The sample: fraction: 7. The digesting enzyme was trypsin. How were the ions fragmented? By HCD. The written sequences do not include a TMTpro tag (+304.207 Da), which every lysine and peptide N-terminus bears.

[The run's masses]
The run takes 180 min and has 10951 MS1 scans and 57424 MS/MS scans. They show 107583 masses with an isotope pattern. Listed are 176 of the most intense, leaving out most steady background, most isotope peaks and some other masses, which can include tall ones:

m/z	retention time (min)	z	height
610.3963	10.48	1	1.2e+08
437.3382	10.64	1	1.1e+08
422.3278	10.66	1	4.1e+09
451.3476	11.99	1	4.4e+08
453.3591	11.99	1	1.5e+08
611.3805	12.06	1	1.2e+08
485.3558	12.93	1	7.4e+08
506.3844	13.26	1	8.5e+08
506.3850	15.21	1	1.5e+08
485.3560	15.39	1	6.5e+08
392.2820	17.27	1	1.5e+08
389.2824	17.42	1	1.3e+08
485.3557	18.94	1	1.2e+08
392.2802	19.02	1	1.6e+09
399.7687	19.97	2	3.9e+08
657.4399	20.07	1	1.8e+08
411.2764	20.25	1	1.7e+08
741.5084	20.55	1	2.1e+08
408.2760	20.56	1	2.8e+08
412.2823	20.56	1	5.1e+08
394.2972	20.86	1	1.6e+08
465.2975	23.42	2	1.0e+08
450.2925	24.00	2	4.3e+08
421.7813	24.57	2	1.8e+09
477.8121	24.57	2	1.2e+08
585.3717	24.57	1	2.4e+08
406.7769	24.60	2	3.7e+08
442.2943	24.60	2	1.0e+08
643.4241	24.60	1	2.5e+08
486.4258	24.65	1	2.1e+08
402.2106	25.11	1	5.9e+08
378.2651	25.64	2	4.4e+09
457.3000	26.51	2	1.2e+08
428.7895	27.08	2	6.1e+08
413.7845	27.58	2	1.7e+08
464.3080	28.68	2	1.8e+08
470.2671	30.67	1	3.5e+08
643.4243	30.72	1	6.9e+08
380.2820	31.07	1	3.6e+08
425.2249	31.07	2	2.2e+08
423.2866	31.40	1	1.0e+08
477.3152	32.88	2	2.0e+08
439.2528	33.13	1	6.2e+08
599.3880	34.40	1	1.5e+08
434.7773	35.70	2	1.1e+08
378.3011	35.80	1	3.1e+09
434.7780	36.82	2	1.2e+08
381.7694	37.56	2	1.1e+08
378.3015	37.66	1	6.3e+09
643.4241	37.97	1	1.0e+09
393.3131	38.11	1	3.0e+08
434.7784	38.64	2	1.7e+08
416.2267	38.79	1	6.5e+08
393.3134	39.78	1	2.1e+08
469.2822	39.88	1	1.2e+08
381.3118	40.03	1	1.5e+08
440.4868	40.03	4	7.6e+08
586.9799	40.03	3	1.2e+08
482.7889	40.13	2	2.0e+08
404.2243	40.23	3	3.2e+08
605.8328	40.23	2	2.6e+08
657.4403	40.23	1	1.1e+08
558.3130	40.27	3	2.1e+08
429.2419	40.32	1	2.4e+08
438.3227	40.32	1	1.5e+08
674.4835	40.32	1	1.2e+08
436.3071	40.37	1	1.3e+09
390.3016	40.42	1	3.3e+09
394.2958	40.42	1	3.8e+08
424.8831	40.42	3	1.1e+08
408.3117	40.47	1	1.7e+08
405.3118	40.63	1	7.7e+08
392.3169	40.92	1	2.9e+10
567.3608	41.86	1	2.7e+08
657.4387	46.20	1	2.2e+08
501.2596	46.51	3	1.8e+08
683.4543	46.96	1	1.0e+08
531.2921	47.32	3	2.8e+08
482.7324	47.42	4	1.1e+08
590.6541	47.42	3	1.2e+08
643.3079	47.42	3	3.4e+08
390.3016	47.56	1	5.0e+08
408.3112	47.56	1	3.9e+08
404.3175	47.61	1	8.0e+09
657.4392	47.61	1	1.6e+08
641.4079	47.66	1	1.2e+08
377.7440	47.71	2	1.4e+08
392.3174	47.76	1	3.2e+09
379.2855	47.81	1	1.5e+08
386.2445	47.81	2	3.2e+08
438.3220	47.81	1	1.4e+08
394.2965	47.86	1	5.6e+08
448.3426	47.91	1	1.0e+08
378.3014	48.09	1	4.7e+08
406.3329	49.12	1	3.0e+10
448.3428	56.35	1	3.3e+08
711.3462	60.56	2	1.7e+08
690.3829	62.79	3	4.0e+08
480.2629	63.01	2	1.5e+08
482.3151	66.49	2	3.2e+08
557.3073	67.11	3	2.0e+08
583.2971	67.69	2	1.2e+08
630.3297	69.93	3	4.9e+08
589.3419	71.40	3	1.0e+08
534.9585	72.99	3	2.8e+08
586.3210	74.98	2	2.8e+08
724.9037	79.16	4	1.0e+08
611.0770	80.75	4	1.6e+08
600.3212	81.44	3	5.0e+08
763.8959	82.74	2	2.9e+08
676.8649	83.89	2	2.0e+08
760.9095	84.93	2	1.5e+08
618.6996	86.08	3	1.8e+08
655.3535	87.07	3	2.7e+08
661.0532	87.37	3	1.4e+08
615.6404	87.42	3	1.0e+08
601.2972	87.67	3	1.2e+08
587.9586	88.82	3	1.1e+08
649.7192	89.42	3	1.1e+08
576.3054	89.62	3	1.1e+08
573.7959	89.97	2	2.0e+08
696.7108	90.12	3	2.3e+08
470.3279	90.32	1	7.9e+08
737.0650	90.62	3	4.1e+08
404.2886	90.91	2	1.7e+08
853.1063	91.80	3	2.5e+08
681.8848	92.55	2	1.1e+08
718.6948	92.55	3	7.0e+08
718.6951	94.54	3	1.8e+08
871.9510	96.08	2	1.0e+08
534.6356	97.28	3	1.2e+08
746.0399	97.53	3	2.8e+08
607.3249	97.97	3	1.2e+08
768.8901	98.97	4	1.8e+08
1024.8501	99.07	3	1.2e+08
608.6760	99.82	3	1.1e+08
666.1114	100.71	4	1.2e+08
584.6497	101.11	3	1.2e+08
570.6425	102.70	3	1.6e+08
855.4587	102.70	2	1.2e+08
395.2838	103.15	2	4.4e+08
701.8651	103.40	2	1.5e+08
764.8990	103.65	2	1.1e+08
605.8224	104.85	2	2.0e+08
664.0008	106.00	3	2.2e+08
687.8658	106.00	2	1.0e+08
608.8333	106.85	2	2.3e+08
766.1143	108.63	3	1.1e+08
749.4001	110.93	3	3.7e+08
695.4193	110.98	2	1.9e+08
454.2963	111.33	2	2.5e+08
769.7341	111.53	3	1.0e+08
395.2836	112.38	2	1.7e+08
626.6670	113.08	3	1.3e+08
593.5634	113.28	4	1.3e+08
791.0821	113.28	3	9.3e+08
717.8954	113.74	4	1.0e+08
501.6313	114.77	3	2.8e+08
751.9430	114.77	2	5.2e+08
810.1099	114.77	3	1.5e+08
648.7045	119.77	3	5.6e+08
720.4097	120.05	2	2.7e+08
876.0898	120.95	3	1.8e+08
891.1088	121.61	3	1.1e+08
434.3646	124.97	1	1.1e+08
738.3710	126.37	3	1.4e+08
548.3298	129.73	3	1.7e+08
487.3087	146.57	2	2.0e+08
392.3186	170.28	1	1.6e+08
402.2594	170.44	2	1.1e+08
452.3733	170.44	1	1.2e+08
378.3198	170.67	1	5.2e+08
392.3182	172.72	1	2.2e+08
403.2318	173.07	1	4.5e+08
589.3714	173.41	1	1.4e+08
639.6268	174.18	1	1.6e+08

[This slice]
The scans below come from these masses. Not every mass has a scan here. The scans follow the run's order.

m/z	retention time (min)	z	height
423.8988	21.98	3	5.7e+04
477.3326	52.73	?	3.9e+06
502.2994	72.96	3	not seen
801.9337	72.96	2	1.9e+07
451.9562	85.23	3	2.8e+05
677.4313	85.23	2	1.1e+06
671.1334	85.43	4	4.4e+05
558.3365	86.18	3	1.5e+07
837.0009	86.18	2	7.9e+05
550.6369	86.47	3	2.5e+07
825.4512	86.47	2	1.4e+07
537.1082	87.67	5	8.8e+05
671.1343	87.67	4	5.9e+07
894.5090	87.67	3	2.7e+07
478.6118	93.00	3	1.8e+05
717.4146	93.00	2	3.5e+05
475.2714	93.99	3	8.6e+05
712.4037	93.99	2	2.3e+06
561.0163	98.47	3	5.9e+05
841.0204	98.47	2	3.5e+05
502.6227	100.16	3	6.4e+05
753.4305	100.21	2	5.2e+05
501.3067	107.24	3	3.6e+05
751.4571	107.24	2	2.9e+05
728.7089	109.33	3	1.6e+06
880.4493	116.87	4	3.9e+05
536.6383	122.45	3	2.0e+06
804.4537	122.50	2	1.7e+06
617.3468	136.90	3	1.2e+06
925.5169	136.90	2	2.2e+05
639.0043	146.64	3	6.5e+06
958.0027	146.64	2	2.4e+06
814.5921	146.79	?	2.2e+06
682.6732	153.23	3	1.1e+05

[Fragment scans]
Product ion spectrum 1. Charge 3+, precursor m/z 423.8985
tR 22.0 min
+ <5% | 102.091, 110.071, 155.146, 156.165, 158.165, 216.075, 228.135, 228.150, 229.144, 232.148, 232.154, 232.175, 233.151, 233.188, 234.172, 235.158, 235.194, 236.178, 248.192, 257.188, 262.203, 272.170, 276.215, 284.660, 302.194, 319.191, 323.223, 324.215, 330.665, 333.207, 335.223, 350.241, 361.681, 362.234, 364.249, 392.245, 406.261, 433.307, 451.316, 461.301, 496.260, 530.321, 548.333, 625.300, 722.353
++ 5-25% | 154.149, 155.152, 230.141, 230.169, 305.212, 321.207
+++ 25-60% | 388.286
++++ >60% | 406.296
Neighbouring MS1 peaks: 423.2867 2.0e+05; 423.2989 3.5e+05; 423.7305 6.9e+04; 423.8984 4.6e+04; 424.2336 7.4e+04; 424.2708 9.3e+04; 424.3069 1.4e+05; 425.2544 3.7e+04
Peptide: GVSPESHPR
Conf.: 0.85
Ion assignments:
* 272.170 = y2
* 496.260 = y4
* 625.300 = y5
* 722.353 = y6
* 361.681 = y6^2
* 362.234 = b1
* 461.301 = b2
* 548.333 = b3
* 530.321 = b3-H2O
* 433.307 = a2
* 110.071 = immonium H
* 305.212 = intact tag

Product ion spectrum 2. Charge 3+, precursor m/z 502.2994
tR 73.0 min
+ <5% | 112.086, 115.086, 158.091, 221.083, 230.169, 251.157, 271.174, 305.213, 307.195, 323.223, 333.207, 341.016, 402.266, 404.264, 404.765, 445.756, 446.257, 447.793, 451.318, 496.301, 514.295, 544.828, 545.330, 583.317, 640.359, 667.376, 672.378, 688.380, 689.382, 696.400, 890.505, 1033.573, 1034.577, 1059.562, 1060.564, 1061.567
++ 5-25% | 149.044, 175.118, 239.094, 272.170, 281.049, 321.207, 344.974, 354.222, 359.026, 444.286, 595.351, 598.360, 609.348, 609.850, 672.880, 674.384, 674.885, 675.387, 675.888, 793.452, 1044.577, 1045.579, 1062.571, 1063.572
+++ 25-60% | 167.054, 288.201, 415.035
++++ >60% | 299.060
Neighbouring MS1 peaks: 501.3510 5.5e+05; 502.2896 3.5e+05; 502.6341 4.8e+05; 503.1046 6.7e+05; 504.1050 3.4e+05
Peptide: RPGPPLS(-h2o)PEIR
Conf.: 0.90
Ion assignments:
* 175.118 = y1
* 288.201 = y2
* 514.295 = y4
* 583.317 = y5
* 696.400 = y6
* 793.452 = y7
* 890.505 = y8
* 445.756 = y8^2
* 1044.577 = y10
* 496.301 = b7^2
* 544.828 = b8^2
* 609.348 = b9^2
* 158.091 = y1-NH3
* 271.174 = y2-NH3
* 598.360 = b3-NH3
* 112.086 = immonium R-NH3
* 305.213 = intact tag
* 446.257 = y8^2 iso1
* 609.850 = b9^2 iso1
* 1045.579 = y10 iso1

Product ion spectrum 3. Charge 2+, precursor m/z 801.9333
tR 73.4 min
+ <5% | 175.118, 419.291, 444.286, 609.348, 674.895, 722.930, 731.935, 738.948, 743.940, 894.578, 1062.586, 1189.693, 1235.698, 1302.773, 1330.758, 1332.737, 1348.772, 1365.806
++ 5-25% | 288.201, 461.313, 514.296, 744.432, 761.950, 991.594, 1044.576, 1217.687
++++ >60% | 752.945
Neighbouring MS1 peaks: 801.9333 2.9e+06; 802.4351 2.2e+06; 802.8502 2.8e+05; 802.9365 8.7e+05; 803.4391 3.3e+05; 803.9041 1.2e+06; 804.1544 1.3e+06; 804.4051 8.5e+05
Against scan 2, this peptide measures about 97.98 Da heavier. Shared peaks include that scan's y1, y2 and y4.
Peptide: RPGPPLS(ph)PEIR
Conf.: 0.65
Ion assignments:
* 175.118 = y1
* 288.201 = y2
* 514.296 = y4
* 461.313 = b1
* 1044.576 = y10-H3PO4
* 991.594 = b7-H3PO4
* 1217.687 = b9-H3PO4
* 609.348 = b9-H3PO4^2
* 1330.758 = b10-H3PO4
* 752.945 = prec-H3PO4^2

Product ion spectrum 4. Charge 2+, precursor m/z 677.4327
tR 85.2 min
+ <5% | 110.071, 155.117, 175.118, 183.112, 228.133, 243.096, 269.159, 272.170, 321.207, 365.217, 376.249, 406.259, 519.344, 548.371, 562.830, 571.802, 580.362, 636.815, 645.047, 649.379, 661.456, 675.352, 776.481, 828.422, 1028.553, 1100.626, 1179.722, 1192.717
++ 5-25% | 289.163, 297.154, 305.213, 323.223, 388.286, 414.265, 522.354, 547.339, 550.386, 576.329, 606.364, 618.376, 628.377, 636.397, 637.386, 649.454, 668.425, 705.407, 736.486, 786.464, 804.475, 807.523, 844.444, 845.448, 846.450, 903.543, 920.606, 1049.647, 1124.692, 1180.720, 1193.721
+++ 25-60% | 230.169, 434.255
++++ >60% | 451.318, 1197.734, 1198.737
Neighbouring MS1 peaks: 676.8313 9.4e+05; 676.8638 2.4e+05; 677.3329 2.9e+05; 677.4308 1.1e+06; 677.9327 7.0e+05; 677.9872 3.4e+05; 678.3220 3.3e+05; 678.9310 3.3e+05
Peptide: EIASVVK
Conf.: 0.99
Ion assignments:
* 451.318 = y1
* 550.386 = y2
* 649.454 = y3
* 736.486 = y4
* 807.523 = y5
* 920.606 = y6
* 434.255 = b1
* 547.339 = b2
* 618.376 = b3
* 705.407 = b4
* 804.475 = b5
* 903.543 = b6
* 786.464 = b5-H2O
* 406.259 = a1
* 519.344 = a2
* 776.481 = a5
* 668.425 = prec-H2O^2
* 305.213 = intact tag

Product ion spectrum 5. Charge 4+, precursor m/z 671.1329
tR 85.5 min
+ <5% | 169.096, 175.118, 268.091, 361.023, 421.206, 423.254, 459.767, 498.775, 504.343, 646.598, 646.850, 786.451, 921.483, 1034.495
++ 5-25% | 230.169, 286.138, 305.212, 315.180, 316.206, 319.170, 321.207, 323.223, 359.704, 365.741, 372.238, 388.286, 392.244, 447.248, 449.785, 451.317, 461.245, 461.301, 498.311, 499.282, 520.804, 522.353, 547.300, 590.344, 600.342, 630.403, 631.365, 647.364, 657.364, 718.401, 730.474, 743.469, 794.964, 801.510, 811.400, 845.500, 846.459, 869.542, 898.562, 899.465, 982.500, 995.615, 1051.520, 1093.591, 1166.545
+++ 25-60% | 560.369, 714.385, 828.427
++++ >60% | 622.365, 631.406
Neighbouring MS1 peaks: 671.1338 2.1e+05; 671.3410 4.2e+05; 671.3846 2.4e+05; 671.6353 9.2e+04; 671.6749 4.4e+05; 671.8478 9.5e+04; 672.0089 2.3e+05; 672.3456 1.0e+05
Peptide: SPTGAQPAAAKPPPLS(ph)AK
Conf.: 0.95
Ion assignments:
* 451.317 = y1
* 522.353 = y2
* 498.775 = y6^2
* 1093.591 = y7
* 547.300 = y7^2
* 392.244 = b1
* 590.344 = b3
* 647.364 = b4
* 718.401 = b5
* 846.459 = b6
* 794.964 = b11^2
* 504.343 = y2-H2O
* 801.510 = y5-H3PO4
* 898.562 = y6-H3PO4
* 449.785 = y6-H3PO4^2
* 995.615 = y7-H3PO4
* 498.311 = y7-H3PO4^2
* 869.542 = y12-H3PO4^2
* 786.451 = b11-NH3^2
* 461.301 = a2
* 743.469 = int. PAAAK
* 305.212 = intact tag

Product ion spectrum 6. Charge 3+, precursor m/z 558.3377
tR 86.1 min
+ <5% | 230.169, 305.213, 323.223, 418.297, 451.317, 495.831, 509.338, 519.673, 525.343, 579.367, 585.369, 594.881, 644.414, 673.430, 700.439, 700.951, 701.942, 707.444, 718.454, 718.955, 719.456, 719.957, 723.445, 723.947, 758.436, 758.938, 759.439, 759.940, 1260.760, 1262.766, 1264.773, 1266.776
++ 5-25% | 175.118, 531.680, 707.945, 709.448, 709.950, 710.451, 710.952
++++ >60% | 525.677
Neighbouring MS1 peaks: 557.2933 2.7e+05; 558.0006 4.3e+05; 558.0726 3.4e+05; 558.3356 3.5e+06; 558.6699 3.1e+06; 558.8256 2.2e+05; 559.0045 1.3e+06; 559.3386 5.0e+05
Peptide: LAS(ph)KPTVIR
Conf.: 0.90
Ion assignments:
* 175.118 = y1
* 585.369 = y5
* 509.338 = y6^2
* 418.297 = b1
* 579.367 = y8-H3PO4^2
* 495.831 = b4-H3PO4^2
* 594.881 = b6-H3PO4^2
* 644.414 = b7-H3PO4^2
* 700.951 = b8-H3PO4^2
* 525.677 = prec-H3PO4^3
* 305.213 = intact tag

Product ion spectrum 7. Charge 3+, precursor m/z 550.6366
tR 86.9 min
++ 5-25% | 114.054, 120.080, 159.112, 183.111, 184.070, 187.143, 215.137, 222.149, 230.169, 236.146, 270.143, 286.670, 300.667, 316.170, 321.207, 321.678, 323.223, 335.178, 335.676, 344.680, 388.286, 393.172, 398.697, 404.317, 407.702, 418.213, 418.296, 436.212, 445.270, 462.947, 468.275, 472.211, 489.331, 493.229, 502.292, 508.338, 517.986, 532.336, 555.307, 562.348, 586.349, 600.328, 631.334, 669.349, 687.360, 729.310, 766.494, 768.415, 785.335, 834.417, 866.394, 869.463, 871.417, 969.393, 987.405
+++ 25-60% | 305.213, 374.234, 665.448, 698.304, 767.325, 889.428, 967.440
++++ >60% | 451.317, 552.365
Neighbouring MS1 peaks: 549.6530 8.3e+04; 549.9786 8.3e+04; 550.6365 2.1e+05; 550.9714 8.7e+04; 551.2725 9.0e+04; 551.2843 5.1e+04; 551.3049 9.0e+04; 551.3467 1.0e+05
Peptide: S(ph)PESVTLTK
Conf.: 0.99
Ion assignments:
* 451.317 = y1
* 552.365 = y2
* 665.448 = y3
* 766.494 = y4
* 472.211 = b1
* 698.304 = b3
* 785.335 = b4
* 600.328 = b3-H3PO4
* 687.360 = b4-H3PO4
* 767.325 = b4-H2O
* 866.394 = b5-H2O
* 967.440 = b6-H2O
* 305.213 = intact tag

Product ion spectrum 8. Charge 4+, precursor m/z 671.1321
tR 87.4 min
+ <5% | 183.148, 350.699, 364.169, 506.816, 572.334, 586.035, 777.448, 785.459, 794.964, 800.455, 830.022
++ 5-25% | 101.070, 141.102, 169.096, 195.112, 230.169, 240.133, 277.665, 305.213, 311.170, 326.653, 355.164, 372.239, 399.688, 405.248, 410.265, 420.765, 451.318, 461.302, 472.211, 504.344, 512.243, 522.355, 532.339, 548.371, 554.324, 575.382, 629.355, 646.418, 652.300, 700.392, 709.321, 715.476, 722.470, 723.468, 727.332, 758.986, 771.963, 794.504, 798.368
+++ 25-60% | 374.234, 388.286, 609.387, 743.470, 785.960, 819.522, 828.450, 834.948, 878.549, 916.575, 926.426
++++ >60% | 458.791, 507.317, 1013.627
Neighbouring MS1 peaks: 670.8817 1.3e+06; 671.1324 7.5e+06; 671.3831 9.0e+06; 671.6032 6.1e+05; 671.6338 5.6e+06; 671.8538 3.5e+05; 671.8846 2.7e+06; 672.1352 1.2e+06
Peptide: S(ph)PTGAQPAAAKPPPLSAK
Conf.: 0.99
Ion assignments:
* 451.318 = y1
* 522.355 = y2
* 609.387 = y3
* 722.470 = y4
* 819.522 = y5
* 410.265 = y5^2
* 916.575 = y6
* 458.791 = y6^2
* 1013.627 = y7
* 507.317 = y7^2
* 723.468 = y8^2
* 758.986 = y9^2
* 794.504 = y10^2
* 830.022 = y11^2
* 878.549 = y12^2
* 586.035 = y12^3
* 472.211 = b1
* 727.332 = b4
* 798.368 = b5
* 926.426 = b6
* 834.948 = b11^2
* 504.344 = y2-H2O
* 572.334 = b3-H3PO4
* 652.300 = b3-H2O
* 629.355 = b4-H3PO4
* 709.321 = b4-H2O
* 700.392 = b5-H3PO4
* 828.450 = b6-H3PO4
* 785.960 = b11-H3PO4^2
* 141.102 = int. PA-CO
* 169.096 = int. PA
* 195.112 = int. PP
* 240.133 = int. PAA
* 311.170 = int. PAAA
* 405.248 = int. PPPL
* 575.382 = int. AAK
* 646.418 = int. AAAK
* 743.470 = int. PAAAK
* 101.070 = immonium Q
* 305.213 = intact tag

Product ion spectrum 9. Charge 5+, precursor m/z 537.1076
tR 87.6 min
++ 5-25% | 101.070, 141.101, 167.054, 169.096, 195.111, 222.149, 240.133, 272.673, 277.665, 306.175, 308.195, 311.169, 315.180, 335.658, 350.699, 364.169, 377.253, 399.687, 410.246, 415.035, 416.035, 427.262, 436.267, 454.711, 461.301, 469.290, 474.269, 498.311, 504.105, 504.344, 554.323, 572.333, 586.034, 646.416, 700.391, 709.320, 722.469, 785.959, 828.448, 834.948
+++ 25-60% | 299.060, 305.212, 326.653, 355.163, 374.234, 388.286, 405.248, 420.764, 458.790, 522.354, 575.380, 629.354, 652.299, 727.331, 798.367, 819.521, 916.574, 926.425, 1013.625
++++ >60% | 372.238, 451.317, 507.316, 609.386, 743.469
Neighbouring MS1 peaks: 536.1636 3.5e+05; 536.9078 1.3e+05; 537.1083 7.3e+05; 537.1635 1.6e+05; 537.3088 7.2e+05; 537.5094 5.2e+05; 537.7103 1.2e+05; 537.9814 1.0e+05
Same neutral mass as scan 8, at another charge and at about the same time. Shared peaks include that scan's y3, y4, y5, y6, y6^2, y7, y7^2 and y12^3.
Peptide: S(ph)PTGAQPAAAKPPPLSAK
Conf.: 0.99
Ion assignments:
* 451.317 = y1
* 522.354 = y2
* 609.386 = y3
* 722.469 = y4
* 819.521 = y5
* 916.574 = y6
* 458.790 = y6^2
* 1013.625 = y7
* 507.316 = y7^2
* 586.034 = y12^3
* 727.331 = b4
* 798.367 = b5
* 926.425 = b6
* 834.948 = b11^2
* 504.344 = y2-H2O
* 498.311 = y7-H2O^2
* 572.333 = b3-H3PO4
* 652.299 = b3-H2O
* 629.354 = b4-H3PO4
* 709.320 = b4-H2O
* 700.391 = b5-H3PO4
* 828.448 = b6-H3PO4
* 785.959 = b11-H3PO4^2
* 141.101 = int. PA-CO
* 169.096 = int. PA
* 195.111 = int. PP
* 240.133 = int. PAA
* 308.195 = int. PPL
* 311.169 = int. PAAA
* 405.248 = int. PPPL
* 575.380 = int. AAK
* 646.416 = int. AAAK
* 743.469 = int. PAAAK
* 101.070 = immonium Q
* 305.212 = intact tag

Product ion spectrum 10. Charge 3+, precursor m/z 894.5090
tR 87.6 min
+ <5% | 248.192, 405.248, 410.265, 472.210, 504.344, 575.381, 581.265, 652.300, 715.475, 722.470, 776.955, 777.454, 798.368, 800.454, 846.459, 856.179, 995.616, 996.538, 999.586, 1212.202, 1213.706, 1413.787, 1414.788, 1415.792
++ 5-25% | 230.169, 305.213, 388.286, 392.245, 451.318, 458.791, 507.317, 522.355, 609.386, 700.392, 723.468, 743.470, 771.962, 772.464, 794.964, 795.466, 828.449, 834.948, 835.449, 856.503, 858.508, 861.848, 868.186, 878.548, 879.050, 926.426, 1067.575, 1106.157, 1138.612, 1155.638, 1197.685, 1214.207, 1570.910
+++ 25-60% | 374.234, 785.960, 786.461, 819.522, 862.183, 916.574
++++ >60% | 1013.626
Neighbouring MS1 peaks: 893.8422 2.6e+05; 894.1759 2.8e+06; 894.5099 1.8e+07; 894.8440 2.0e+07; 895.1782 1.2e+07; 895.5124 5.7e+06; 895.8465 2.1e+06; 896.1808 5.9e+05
The same neutral mass as scan 9, in a different charge state and at about the same time. Recurring here: scan 9's y2, y3, y4, y5, y6, y6^2, y7 and y7^2.
Peptide: S(ph)PTGAQPAAAKPPPLSAK
Conf.: 0.98
Ion assignments:
* 451.318 = y1
* 522.355 = y2
* 609.386 = y3
* 722.470 = y4
* 819.522 = y5
* 410.265 = y5^2
* 916.574 = y6
* 458.791 = y6^2
* 1013.626 = y7
* 507.317 = y7^2
* 723.468 = y8^2
* 878.548 = y12^2
* 472.210 = b1
* 798.368 = b5
* 926.426 = b6
* 834.948 = b11^2
* 504.344 = y2-H2O
* 995.616 = y7-H2O
* 652.300 = b3-H2O
* 700.392 = b5-H3PO4
* 828.449 = b6-H3PO4
* 996.538 = b8-H3PO4
* 1067.575 = b9-H3PO4
* 1138.612 = b10-H3PO4
* 1570.910 = b11-H3PO4
* 785.960 = b11-H3PO4^2
* 861.848 = prec-H3PO4^3
* 405.248 = int. PPPL
* 575.381 = int. AAK
* 743.470 = int. PAAAK
* 305.213 = intact tag
* 786.461 = b11-H3PO4^2 iso1
* 835.449 = b11^2 iso1
* 879.050 = y12^2 iso1

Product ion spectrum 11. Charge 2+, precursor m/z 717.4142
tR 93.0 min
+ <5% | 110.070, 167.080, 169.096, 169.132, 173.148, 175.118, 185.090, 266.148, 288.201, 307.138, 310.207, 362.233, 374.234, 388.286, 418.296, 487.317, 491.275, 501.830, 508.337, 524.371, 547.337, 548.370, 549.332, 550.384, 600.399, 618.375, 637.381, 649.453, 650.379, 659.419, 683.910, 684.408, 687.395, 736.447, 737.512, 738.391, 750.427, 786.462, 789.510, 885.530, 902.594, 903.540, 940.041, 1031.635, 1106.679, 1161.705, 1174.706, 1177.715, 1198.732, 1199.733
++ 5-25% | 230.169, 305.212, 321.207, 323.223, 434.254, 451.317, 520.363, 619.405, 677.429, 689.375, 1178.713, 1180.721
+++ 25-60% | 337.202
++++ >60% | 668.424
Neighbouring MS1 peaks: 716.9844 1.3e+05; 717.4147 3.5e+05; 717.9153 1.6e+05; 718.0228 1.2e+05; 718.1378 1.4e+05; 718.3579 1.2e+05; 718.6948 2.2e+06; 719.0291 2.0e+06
Compared with scan 4, the neutral mass is about 79.96 Da heavier. Recurring here: that scan's b1, b2, b3, y1, y2 and y3.
Peptide: EIAS(ph)VVK
Conf.: 0.99
Ion assignments:
* 451.317 = y1
* 550.384 = y2
* 649.453 = y3
* 434.254 = b1
* 547.337 = b2
* 618.375 = b3
* 789.510 = y5-H3PO4
* 902.594 = y6-H3PO4
* 687.395 = b4-H3PO4
* 786.462 = b5-H3PO4
* 885.530 = b6-H3PO4
* 668.424 = prec-H3PO4^2
* 305.212 = intact tag

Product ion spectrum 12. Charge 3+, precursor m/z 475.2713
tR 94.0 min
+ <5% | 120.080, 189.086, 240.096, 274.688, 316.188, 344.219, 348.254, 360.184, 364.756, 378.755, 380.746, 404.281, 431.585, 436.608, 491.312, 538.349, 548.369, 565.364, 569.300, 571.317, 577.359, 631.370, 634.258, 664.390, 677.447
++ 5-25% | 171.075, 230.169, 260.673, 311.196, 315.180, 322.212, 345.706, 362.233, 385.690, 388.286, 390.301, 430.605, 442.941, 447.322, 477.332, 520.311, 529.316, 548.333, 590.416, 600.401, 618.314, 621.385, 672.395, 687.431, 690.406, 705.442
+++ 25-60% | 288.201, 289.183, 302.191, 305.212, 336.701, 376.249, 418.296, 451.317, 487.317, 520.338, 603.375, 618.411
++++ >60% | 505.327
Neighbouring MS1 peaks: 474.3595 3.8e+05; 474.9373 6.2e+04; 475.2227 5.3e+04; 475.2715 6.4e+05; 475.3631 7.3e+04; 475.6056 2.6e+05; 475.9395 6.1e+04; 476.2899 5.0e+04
Peptide: LSLSTS(ph)K
Conf.: 0.99
Ion assignments:
* 451.317 = y1
* 618.314 = y2
* 360.184 = y3^2
* 418.296 = b1
* 505.327 = b2
* 618.411 = b3
* 705.442 = b4
* 520.338 = y2-H3PO4
* 260.673 = y2-H3PO4^2
* 621.385 = y3-H3PO4
* 311.196 = y3-H3PO4^2
* 487.317 = b2-H2O
* 600.401 = b3-H2O
* 687.431 = b4-H2O
* 390.301 = a1
* 477.332 = a2
* 590.416 = a3
* 677.447 = a4
* 171.075 = int. ST-H2O
* 189.086 = int. ST
* 305.212 = intact tag

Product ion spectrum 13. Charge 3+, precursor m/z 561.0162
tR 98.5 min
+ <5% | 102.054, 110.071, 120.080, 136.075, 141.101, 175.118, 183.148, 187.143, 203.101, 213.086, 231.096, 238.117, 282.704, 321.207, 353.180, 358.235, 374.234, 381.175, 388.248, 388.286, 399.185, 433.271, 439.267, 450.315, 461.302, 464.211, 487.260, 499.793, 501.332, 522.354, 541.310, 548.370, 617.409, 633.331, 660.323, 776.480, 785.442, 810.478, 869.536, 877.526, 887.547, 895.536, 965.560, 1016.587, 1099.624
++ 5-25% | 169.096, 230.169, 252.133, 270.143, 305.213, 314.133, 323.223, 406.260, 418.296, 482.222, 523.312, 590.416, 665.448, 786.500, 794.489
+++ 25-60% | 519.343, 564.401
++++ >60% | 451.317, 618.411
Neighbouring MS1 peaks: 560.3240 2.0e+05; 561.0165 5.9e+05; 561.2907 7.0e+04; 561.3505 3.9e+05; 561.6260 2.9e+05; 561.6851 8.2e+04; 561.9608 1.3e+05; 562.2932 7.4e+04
Peptide: TLVPATETIK
Conf.: 0.99
Ion assignments:
* 451.317 = y1
* 564.401 = y2
* 282.704 = y2^2
* 665.448 = y3
* 794.489 = y4
* 895.536 = y5
* 406.260 = b1
* 519.343 = b2
* 618.411 = b3
* 786.500 = b5
* 887.547 = b6
* 1016.587 = b7
* 776.480 = y4-H2O
* 877.526 = y5-H2O
* 439.267 = y5-H2O^2
* 523.312 = y7-H2O^2
* 501.332 = b2-H2O
* 869.536 = b6-H2O
* 1099.624 = b8-H2O
* 590.416 = a3
* 141.101 = int. PA-CO
* 169.096 = int. PA
* 203.101 = int. TE-CO
* 213.086 = int. TE-H2O
* 231.096 = int. TE
* 252.133 = int. PAT-H2O
* 270.143 = int. PAT
* 399.185 = int. PATE
* 102.054 = immonium E
* 305.213 = intact tag

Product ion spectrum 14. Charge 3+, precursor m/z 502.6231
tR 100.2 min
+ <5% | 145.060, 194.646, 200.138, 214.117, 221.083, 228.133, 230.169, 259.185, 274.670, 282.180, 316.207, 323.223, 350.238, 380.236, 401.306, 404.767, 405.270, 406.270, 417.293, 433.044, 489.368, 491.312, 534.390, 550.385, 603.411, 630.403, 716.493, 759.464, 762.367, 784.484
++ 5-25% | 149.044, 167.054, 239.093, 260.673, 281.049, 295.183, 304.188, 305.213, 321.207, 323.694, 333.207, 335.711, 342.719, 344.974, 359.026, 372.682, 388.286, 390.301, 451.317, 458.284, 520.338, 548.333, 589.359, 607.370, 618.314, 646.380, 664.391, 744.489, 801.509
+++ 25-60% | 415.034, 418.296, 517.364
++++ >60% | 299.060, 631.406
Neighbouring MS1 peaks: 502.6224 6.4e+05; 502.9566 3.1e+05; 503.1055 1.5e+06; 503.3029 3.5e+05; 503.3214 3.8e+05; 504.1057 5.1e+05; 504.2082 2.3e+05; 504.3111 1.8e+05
Peptide: IVNLGSS(ph)K
Conf.: 0.99
Ion assignments:
* 451.317 = y1
* 618.314 = y2
* 762.367 = y4
* 418.296 = b1
* 517.364 = b2
* 631.406 = b3
* 744.489 = b4
* 801.509 = b5
* 520.338 = y2-H3PO4
* 260.673 = y2-H3PO4^2
* 607.370 = y3-H3PO4
* 304.188 = y3-H3PO4^2
* 664.391 = y4-H3PO4
* 372.682 = y4-H2O^2
* 784.484 = b5-NH3
* 390.301 = a1
* 489.368 = a2
* 603.411 = a3
* 716.493 = a4
* 145.060 = int. GS
* 200.138 = int. NL-CO
* 214.117 = int. VN
* 228.133 = int. NL
* 305.213 = intact tag

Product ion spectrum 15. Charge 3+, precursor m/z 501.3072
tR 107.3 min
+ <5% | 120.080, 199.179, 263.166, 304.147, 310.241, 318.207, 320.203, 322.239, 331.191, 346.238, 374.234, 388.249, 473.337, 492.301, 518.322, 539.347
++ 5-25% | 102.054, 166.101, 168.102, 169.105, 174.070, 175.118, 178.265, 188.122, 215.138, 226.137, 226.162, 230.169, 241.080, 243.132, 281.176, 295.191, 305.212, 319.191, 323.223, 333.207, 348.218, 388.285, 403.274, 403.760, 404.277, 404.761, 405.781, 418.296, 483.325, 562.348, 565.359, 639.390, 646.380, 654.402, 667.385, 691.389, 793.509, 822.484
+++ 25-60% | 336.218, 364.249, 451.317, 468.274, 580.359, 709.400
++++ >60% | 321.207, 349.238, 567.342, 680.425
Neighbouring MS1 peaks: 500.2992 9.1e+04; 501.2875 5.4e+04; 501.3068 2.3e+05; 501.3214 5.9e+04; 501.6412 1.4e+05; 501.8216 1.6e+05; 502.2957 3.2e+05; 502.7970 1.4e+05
Peptide: YVLLEEK
Conf.: 0.99
Ion assignments:
* 451.317 = y1
* 226.162 = y1^2
* 580.359 = y2
* 709.400 = y3
* 822.484 = y4
* 468.274 = b1
* 567.342 = b2
* 680.425 = b3
* 793.509 = b4
* 562.348 = y2-H2O
* 691.389 = y3-H2O
* 539.347 = a2
* 215.138 = int. LE-CO
* 243.132 = int. LE
* 102.054 = immonium E
* 305.212 = intact tag

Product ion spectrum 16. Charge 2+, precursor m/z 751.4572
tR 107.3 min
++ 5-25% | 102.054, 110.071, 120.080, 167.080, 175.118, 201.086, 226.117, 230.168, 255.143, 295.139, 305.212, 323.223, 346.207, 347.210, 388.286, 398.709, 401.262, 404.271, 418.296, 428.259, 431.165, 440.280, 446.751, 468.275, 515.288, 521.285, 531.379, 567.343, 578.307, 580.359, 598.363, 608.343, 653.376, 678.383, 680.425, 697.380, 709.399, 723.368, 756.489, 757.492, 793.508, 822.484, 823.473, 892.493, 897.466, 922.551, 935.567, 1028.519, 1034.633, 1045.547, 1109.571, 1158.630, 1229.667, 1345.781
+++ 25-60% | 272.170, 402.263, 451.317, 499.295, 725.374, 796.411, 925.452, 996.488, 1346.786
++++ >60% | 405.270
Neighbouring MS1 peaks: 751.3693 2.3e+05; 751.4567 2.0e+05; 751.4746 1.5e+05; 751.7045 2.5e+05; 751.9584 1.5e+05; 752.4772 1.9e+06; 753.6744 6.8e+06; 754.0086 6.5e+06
Same neutral mass as scan 15, at another charge and at about the same time. Shared peaks include that scan's b1, b2, b3, b4, y1, y2, y3 and y4.
Peptide: YVLLEEK
Conf.: 0.90
Ion assignments:
* 451.317 = y1
* 580.359 = y2
* 709.399 = y3
* 822.484 = y4
* 935.567 = y5
* 1034.633 = y6
* 468.275 = b1
* 567.343 = b2
* 680.425 = b3
* 793.508 = b4
* 922.551 = b5
* 440.280 = a1
* 102.054 = immonium E
* 305.212 = intact tag

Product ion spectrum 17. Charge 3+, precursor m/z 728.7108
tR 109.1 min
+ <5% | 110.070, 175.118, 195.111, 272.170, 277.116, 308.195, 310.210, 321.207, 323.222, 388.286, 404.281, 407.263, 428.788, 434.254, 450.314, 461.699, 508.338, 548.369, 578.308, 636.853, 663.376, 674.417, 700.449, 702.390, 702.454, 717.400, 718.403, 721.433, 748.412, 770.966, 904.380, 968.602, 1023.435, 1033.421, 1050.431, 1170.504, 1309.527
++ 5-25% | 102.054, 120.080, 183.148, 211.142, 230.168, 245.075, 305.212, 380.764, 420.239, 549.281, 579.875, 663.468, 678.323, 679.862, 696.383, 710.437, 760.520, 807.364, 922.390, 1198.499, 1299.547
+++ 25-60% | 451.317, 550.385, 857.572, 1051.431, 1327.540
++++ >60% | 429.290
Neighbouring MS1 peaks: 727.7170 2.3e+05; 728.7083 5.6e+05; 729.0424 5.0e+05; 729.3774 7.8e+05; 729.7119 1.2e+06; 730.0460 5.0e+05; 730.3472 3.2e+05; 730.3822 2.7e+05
Peptide: DEEEDEFEPPIVK
Conf.: 0.99
Ion assignments:
* 451.317 = y1
* 550.385 = y2
* 663.468 = y3
* 760.520 = y4
* 380.764 = y4^2
* 857.572 = y5
* 429.290 = y5^2
* 420.239 = b1
* 549.281 = b2
* 678.323 = b3
* 807.364 = b4
* 922.390 = b5
* 1051.431 = b6
* 1198.499 = b7
* 1327.540 = b8
* 968.602 = y6-H2O
* 904.380 = b5-H2O
* 1033.421 = b6-H2O
* 1309.527 = b8-H2O
* 1023.435 = a6
* 1170.504 = a7
* 1299.547 = a8
* 183.148 = int. PI-CO
* 195.111 = int. PP
* 211.142 = int. PI
* 245.075 = int. ED
* 277.116 = int. EF
* 308.195 = int. PPI
* 310.210 = int. PIV
* 407.263 = int. PPIV
* 102.054 = immonium E
* 120.080 = immonium F
* 305.212 = intact tag

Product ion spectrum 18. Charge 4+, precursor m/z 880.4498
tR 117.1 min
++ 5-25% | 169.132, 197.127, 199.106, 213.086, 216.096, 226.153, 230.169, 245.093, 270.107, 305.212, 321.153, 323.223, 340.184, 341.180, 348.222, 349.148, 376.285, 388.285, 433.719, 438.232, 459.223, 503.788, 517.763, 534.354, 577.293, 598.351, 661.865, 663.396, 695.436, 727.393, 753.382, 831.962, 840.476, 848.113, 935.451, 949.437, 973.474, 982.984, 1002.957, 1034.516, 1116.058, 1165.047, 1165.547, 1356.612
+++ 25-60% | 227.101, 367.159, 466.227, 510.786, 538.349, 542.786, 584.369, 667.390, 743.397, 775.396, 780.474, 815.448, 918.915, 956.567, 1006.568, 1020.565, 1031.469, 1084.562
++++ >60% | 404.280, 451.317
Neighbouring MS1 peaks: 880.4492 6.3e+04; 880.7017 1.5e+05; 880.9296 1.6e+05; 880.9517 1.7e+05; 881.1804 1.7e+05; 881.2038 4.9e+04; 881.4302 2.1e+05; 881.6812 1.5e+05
Peptide: SEEETS(ph)PLVTHQNPAGPVAIAPELESK
Conf.: 0.55
Alternative assignments: SEEET(ph)SPLVTHQNPAGPVAIAPELESK 0.25; S(ph)EEETSPLVTHQNPAGPVAIAPELESK 0.05
Positional isomers that this scan does not fully resolve.
Ion assignments (first sequence):
* 451.317 = y1
* 538.349 = y2
* 667.390 = y3
* 780.474 = y4
* 1006.568 = y6
* 503.788 = y6^2
* 1356.612 = b9
* 918.915 = b13^2
* 1002.957 = b15^2
* 1031.469 = b16^2
* 1165.047 = b19^2
* 949.437 = b6-H3PO4
* 1116.058 = b19-H3PO4^2
* 340.184 = int. PEL
* 305.212 = intact tag
* 1165.547 = b19^2 iso1

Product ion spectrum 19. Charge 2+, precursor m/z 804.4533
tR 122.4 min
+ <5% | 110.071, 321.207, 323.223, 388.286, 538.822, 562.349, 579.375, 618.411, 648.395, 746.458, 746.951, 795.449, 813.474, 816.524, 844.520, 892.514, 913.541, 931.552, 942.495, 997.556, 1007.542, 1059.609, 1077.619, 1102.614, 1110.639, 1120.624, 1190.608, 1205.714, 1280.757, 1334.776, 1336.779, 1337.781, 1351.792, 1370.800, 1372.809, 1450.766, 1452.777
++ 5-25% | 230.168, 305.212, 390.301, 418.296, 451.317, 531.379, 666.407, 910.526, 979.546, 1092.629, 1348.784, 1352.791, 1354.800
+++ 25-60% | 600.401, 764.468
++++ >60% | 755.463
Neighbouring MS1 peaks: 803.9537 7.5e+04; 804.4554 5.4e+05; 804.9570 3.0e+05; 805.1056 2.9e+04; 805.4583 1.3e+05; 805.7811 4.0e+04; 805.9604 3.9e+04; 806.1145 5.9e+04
Peptide: ILS(ph)PFSQK
Conf.: 0.99
Ion assignments:
* 451.317 = y1
* 579.375 = y2
* 666.407 = y3
* 813.474 = y4
* 910.526 = y5
* 1190.608 = y7
* 418.296 = b1
* 531.379 = b2
* 942.495 = b5
* 562.349 = y2-NH3
* 648.395 = y3-H2O
* 892.514 = y5-H2O
* 979.546 = y6-H3PO4
* 1092.629 = y7-H3PO4
* 600.401 = b3-H3PO4
* 844.520 = b5-H3PO4
* 931.552 = b6-H3PO4
* 1059.609 = b7-H3PO4
* 390.301 = a1
* 755.463 = prec-H3PO4^2
* 795.449 = prec-H2O^2
* 305.212 = intact tag

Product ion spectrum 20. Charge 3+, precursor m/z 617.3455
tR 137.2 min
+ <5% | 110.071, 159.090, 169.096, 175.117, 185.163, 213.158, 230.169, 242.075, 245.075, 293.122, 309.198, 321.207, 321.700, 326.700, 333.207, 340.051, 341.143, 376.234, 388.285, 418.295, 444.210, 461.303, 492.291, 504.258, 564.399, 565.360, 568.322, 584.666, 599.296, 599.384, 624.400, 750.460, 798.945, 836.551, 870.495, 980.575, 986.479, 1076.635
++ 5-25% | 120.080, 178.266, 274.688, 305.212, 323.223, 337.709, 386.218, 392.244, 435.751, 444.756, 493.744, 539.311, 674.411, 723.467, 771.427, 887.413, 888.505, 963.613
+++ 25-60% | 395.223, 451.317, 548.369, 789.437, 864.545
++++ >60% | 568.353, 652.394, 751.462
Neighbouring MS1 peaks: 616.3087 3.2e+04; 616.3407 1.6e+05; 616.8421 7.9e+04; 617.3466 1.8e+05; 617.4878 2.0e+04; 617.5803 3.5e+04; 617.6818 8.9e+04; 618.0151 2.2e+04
Peptide: SFLVIVDGS(ph)PK
Conf.: 0.99
Ion assignments:
* 451.317 = y1
* 548.369 = y2
* 274.688 = y2^2
* 887.413 = y5
* 444.210 = y5^2
* 986.479 = y6
* 493.744 = y6^2
* 392.244 = b1
* 539.311 = b2
* 652.394 = b3
* 751.462 = b4
* 864.545 = b5
* 963.613 = b6
* 309.198 = y3-H3PO4^2
* 674.411 = y4-H3PO4
* 337.709 = y4-H3PO4^2
* 789.437 = y5-H3PO4
* 395.223 = y5-H3PO4^2
* 888.505 = y6-H3PO4
* 444.756 = y6-H3PO4^2
* 624.400 = a3
* 723.467 = a4
* 836.551 = a5
* 185.163 = int. LV-CO
* 213.158 = int. LV
* 340.051 = int. DGS(ph)
* 120.080 = immonium F
* 305.212 = intact tag

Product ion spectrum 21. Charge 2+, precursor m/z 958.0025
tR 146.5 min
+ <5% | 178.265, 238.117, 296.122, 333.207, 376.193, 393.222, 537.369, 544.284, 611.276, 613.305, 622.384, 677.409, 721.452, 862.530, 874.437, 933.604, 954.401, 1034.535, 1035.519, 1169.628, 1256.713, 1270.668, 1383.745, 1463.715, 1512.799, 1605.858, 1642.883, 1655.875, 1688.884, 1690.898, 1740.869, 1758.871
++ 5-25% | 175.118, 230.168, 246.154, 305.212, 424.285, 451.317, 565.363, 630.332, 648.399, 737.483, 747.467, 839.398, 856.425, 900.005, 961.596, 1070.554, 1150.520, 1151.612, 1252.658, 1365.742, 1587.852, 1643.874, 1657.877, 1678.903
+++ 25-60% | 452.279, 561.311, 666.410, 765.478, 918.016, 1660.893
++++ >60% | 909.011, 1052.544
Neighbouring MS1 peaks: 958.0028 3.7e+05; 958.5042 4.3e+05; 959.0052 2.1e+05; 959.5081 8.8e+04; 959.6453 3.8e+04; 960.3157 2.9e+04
Peptide: FLTVPVPES(ph)PAFAR
Conf.: 0.99
Ion assignments:
* 175.118 = y1
* 246.154 = y2
* 393.222 = y3
* 561.311 = y5
* 954.401 = y8
* 1150.520 = y10
* 1463.715 = y13
* 452.279 = b1
* 565.363 = b2
* 666.410 = b3
* 765.478 = b4
* 862.530 = b5
* 961.596 = b6
* 1740.869 = b13
* 376.193 = y3-NH3
* 544.284 = y5-NH3
* 630.332 = y6-H3PO4
* 856.425 = y8-H3PO4
* 1052.544 = y10-H3PO4
* 1151.612 = y11-H3PO4
* 1252.658 = y12-H3PO4
* 1365.742 = y13-H3PO4
* 648.399 = b3-H2O
* 747.467 = b4-H2O
* 1256.713 = b9-H3PO4
* 424.285 = a1
* 537.369 = a2
* 737.483 = a4
* 933.604 = a6
* 909.011 = prec-H3PO4^2
* 305.212 = intact tag

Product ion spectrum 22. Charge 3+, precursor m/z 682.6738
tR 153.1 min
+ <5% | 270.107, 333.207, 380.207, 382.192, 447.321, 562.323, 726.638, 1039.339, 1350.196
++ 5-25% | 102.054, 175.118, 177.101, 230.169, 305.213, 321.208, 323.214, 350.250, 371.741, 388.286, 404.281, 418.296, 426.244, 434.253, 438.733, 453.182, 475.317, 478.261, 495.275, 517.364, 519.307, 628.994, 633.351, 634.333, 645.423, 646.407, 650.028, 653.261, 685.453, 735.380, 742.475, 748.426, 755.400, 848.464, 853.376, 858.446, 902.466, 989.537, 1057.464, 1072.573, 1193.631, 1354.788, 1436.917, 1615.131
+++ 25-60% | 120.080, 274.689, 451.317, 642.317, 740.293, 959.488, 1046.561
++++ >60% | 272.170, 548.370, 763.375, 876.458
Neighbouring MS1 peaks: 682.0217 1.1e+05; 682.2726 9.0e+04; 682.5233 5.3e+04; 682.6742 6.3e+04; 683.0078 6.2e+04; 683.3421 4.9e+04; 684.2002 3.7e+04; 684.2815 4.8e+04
Peptide: VDDEILGFISEAT(ph)PR
Conf.: 0.99
Ion assignments:
* 175.118 = y1
* 272.170 = y2
* 453.182 = y3
* 653.261 = y5
* 740.293 = y6
* 853.376 = y7
* 1057.464 = y9
* 642.317 = y11^2
* 404.281 = b1
* 519.307 = b2
* 634.333 = b3
* 763.375 = b4
* 876.458 = b5
* 989.537 = b6
* 1046.561 = b7
* 1193.631 = b8
* 426.244 = y4-H3PO4
* 755.400 = y7-H3PO4
* 902.466 = y8-H3PO4
* 959.488 = y9-H3PO4
* 1072.573 = y10-H3PO4
* 858.446 = b5-H2O
* 735.380 = a4
* 848.464 = a5
* 102.054 = immonium E
* 120.080 = immonium F
* 305.213 = intact tag

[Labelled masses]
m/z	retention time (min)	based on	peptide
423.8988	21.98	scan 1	GVSPESHPR
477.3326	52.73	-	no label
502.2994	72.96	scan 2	RPGPPLS(-h2o)PEIR
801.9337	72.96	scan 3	RPGPPLS(ph)PEIR (uncertain)
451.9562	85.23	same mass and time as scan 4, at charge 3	EIASVVK
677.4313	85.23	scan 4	EIASVVK
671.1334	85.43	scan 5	SPTGAQPAAAKPPPLS(ph)AK
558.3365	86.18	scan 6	LAS(ph)KPTVIR
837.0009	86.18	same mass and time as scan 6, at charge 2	LAS(ph)KPTVIR
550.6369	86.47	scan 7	S(ph)PESVTLTK
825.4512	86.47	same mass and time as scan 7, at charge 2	S(ph)PESVTLTK
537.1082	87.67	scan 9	S(ph)PTGAQPAAAKPPPLSAK
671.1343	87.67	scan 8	S(ph)PTGAQPAAAKPPPLSAK
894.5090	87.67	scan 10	S(ph)PTGAQPAAAKPPPLSAK
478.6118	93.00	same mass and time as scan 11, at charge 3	EIAS(ph)VVK
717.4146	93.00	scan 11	EIAS(ph)VVK
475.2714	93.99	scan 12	LSLSTS(ph)K
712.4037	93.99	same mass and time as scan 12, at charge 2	LSLSTS(ph)K
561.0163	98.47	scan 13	TLVPATETIK
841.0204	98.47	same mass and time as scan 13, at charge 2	TLVPATETIK
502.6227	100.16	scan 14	IVNLGSS(ph)K
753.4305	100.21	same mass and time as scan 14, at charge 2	IVNLGSS(ph)K
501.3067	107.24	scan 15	YVLLEEK
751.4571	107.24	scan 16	YVLLEEK
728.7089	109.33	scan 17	DEEEDEFEPPIVK
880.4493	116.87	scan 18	SEEETS(ph)PLVTHQNPAGPVAIAPELESK (site uncertain)
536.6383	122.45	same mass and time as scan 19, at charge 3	ILS(ph)PFSQK
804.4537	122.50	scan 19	ILS(ph)PFSQK
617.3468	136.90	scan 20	SFLVIVDGS(ph)PK
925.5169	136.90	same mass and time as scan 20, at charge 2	SFLVIVDGS(ph)PK
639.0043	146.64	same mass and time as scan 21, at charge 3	FLTVPVPES(ph)PAFAR
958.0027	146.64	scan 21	FLTVPVPES(ph)PAFAR
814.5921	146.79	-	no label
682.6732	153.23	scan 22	VDDEILGFISEAT(ph)PR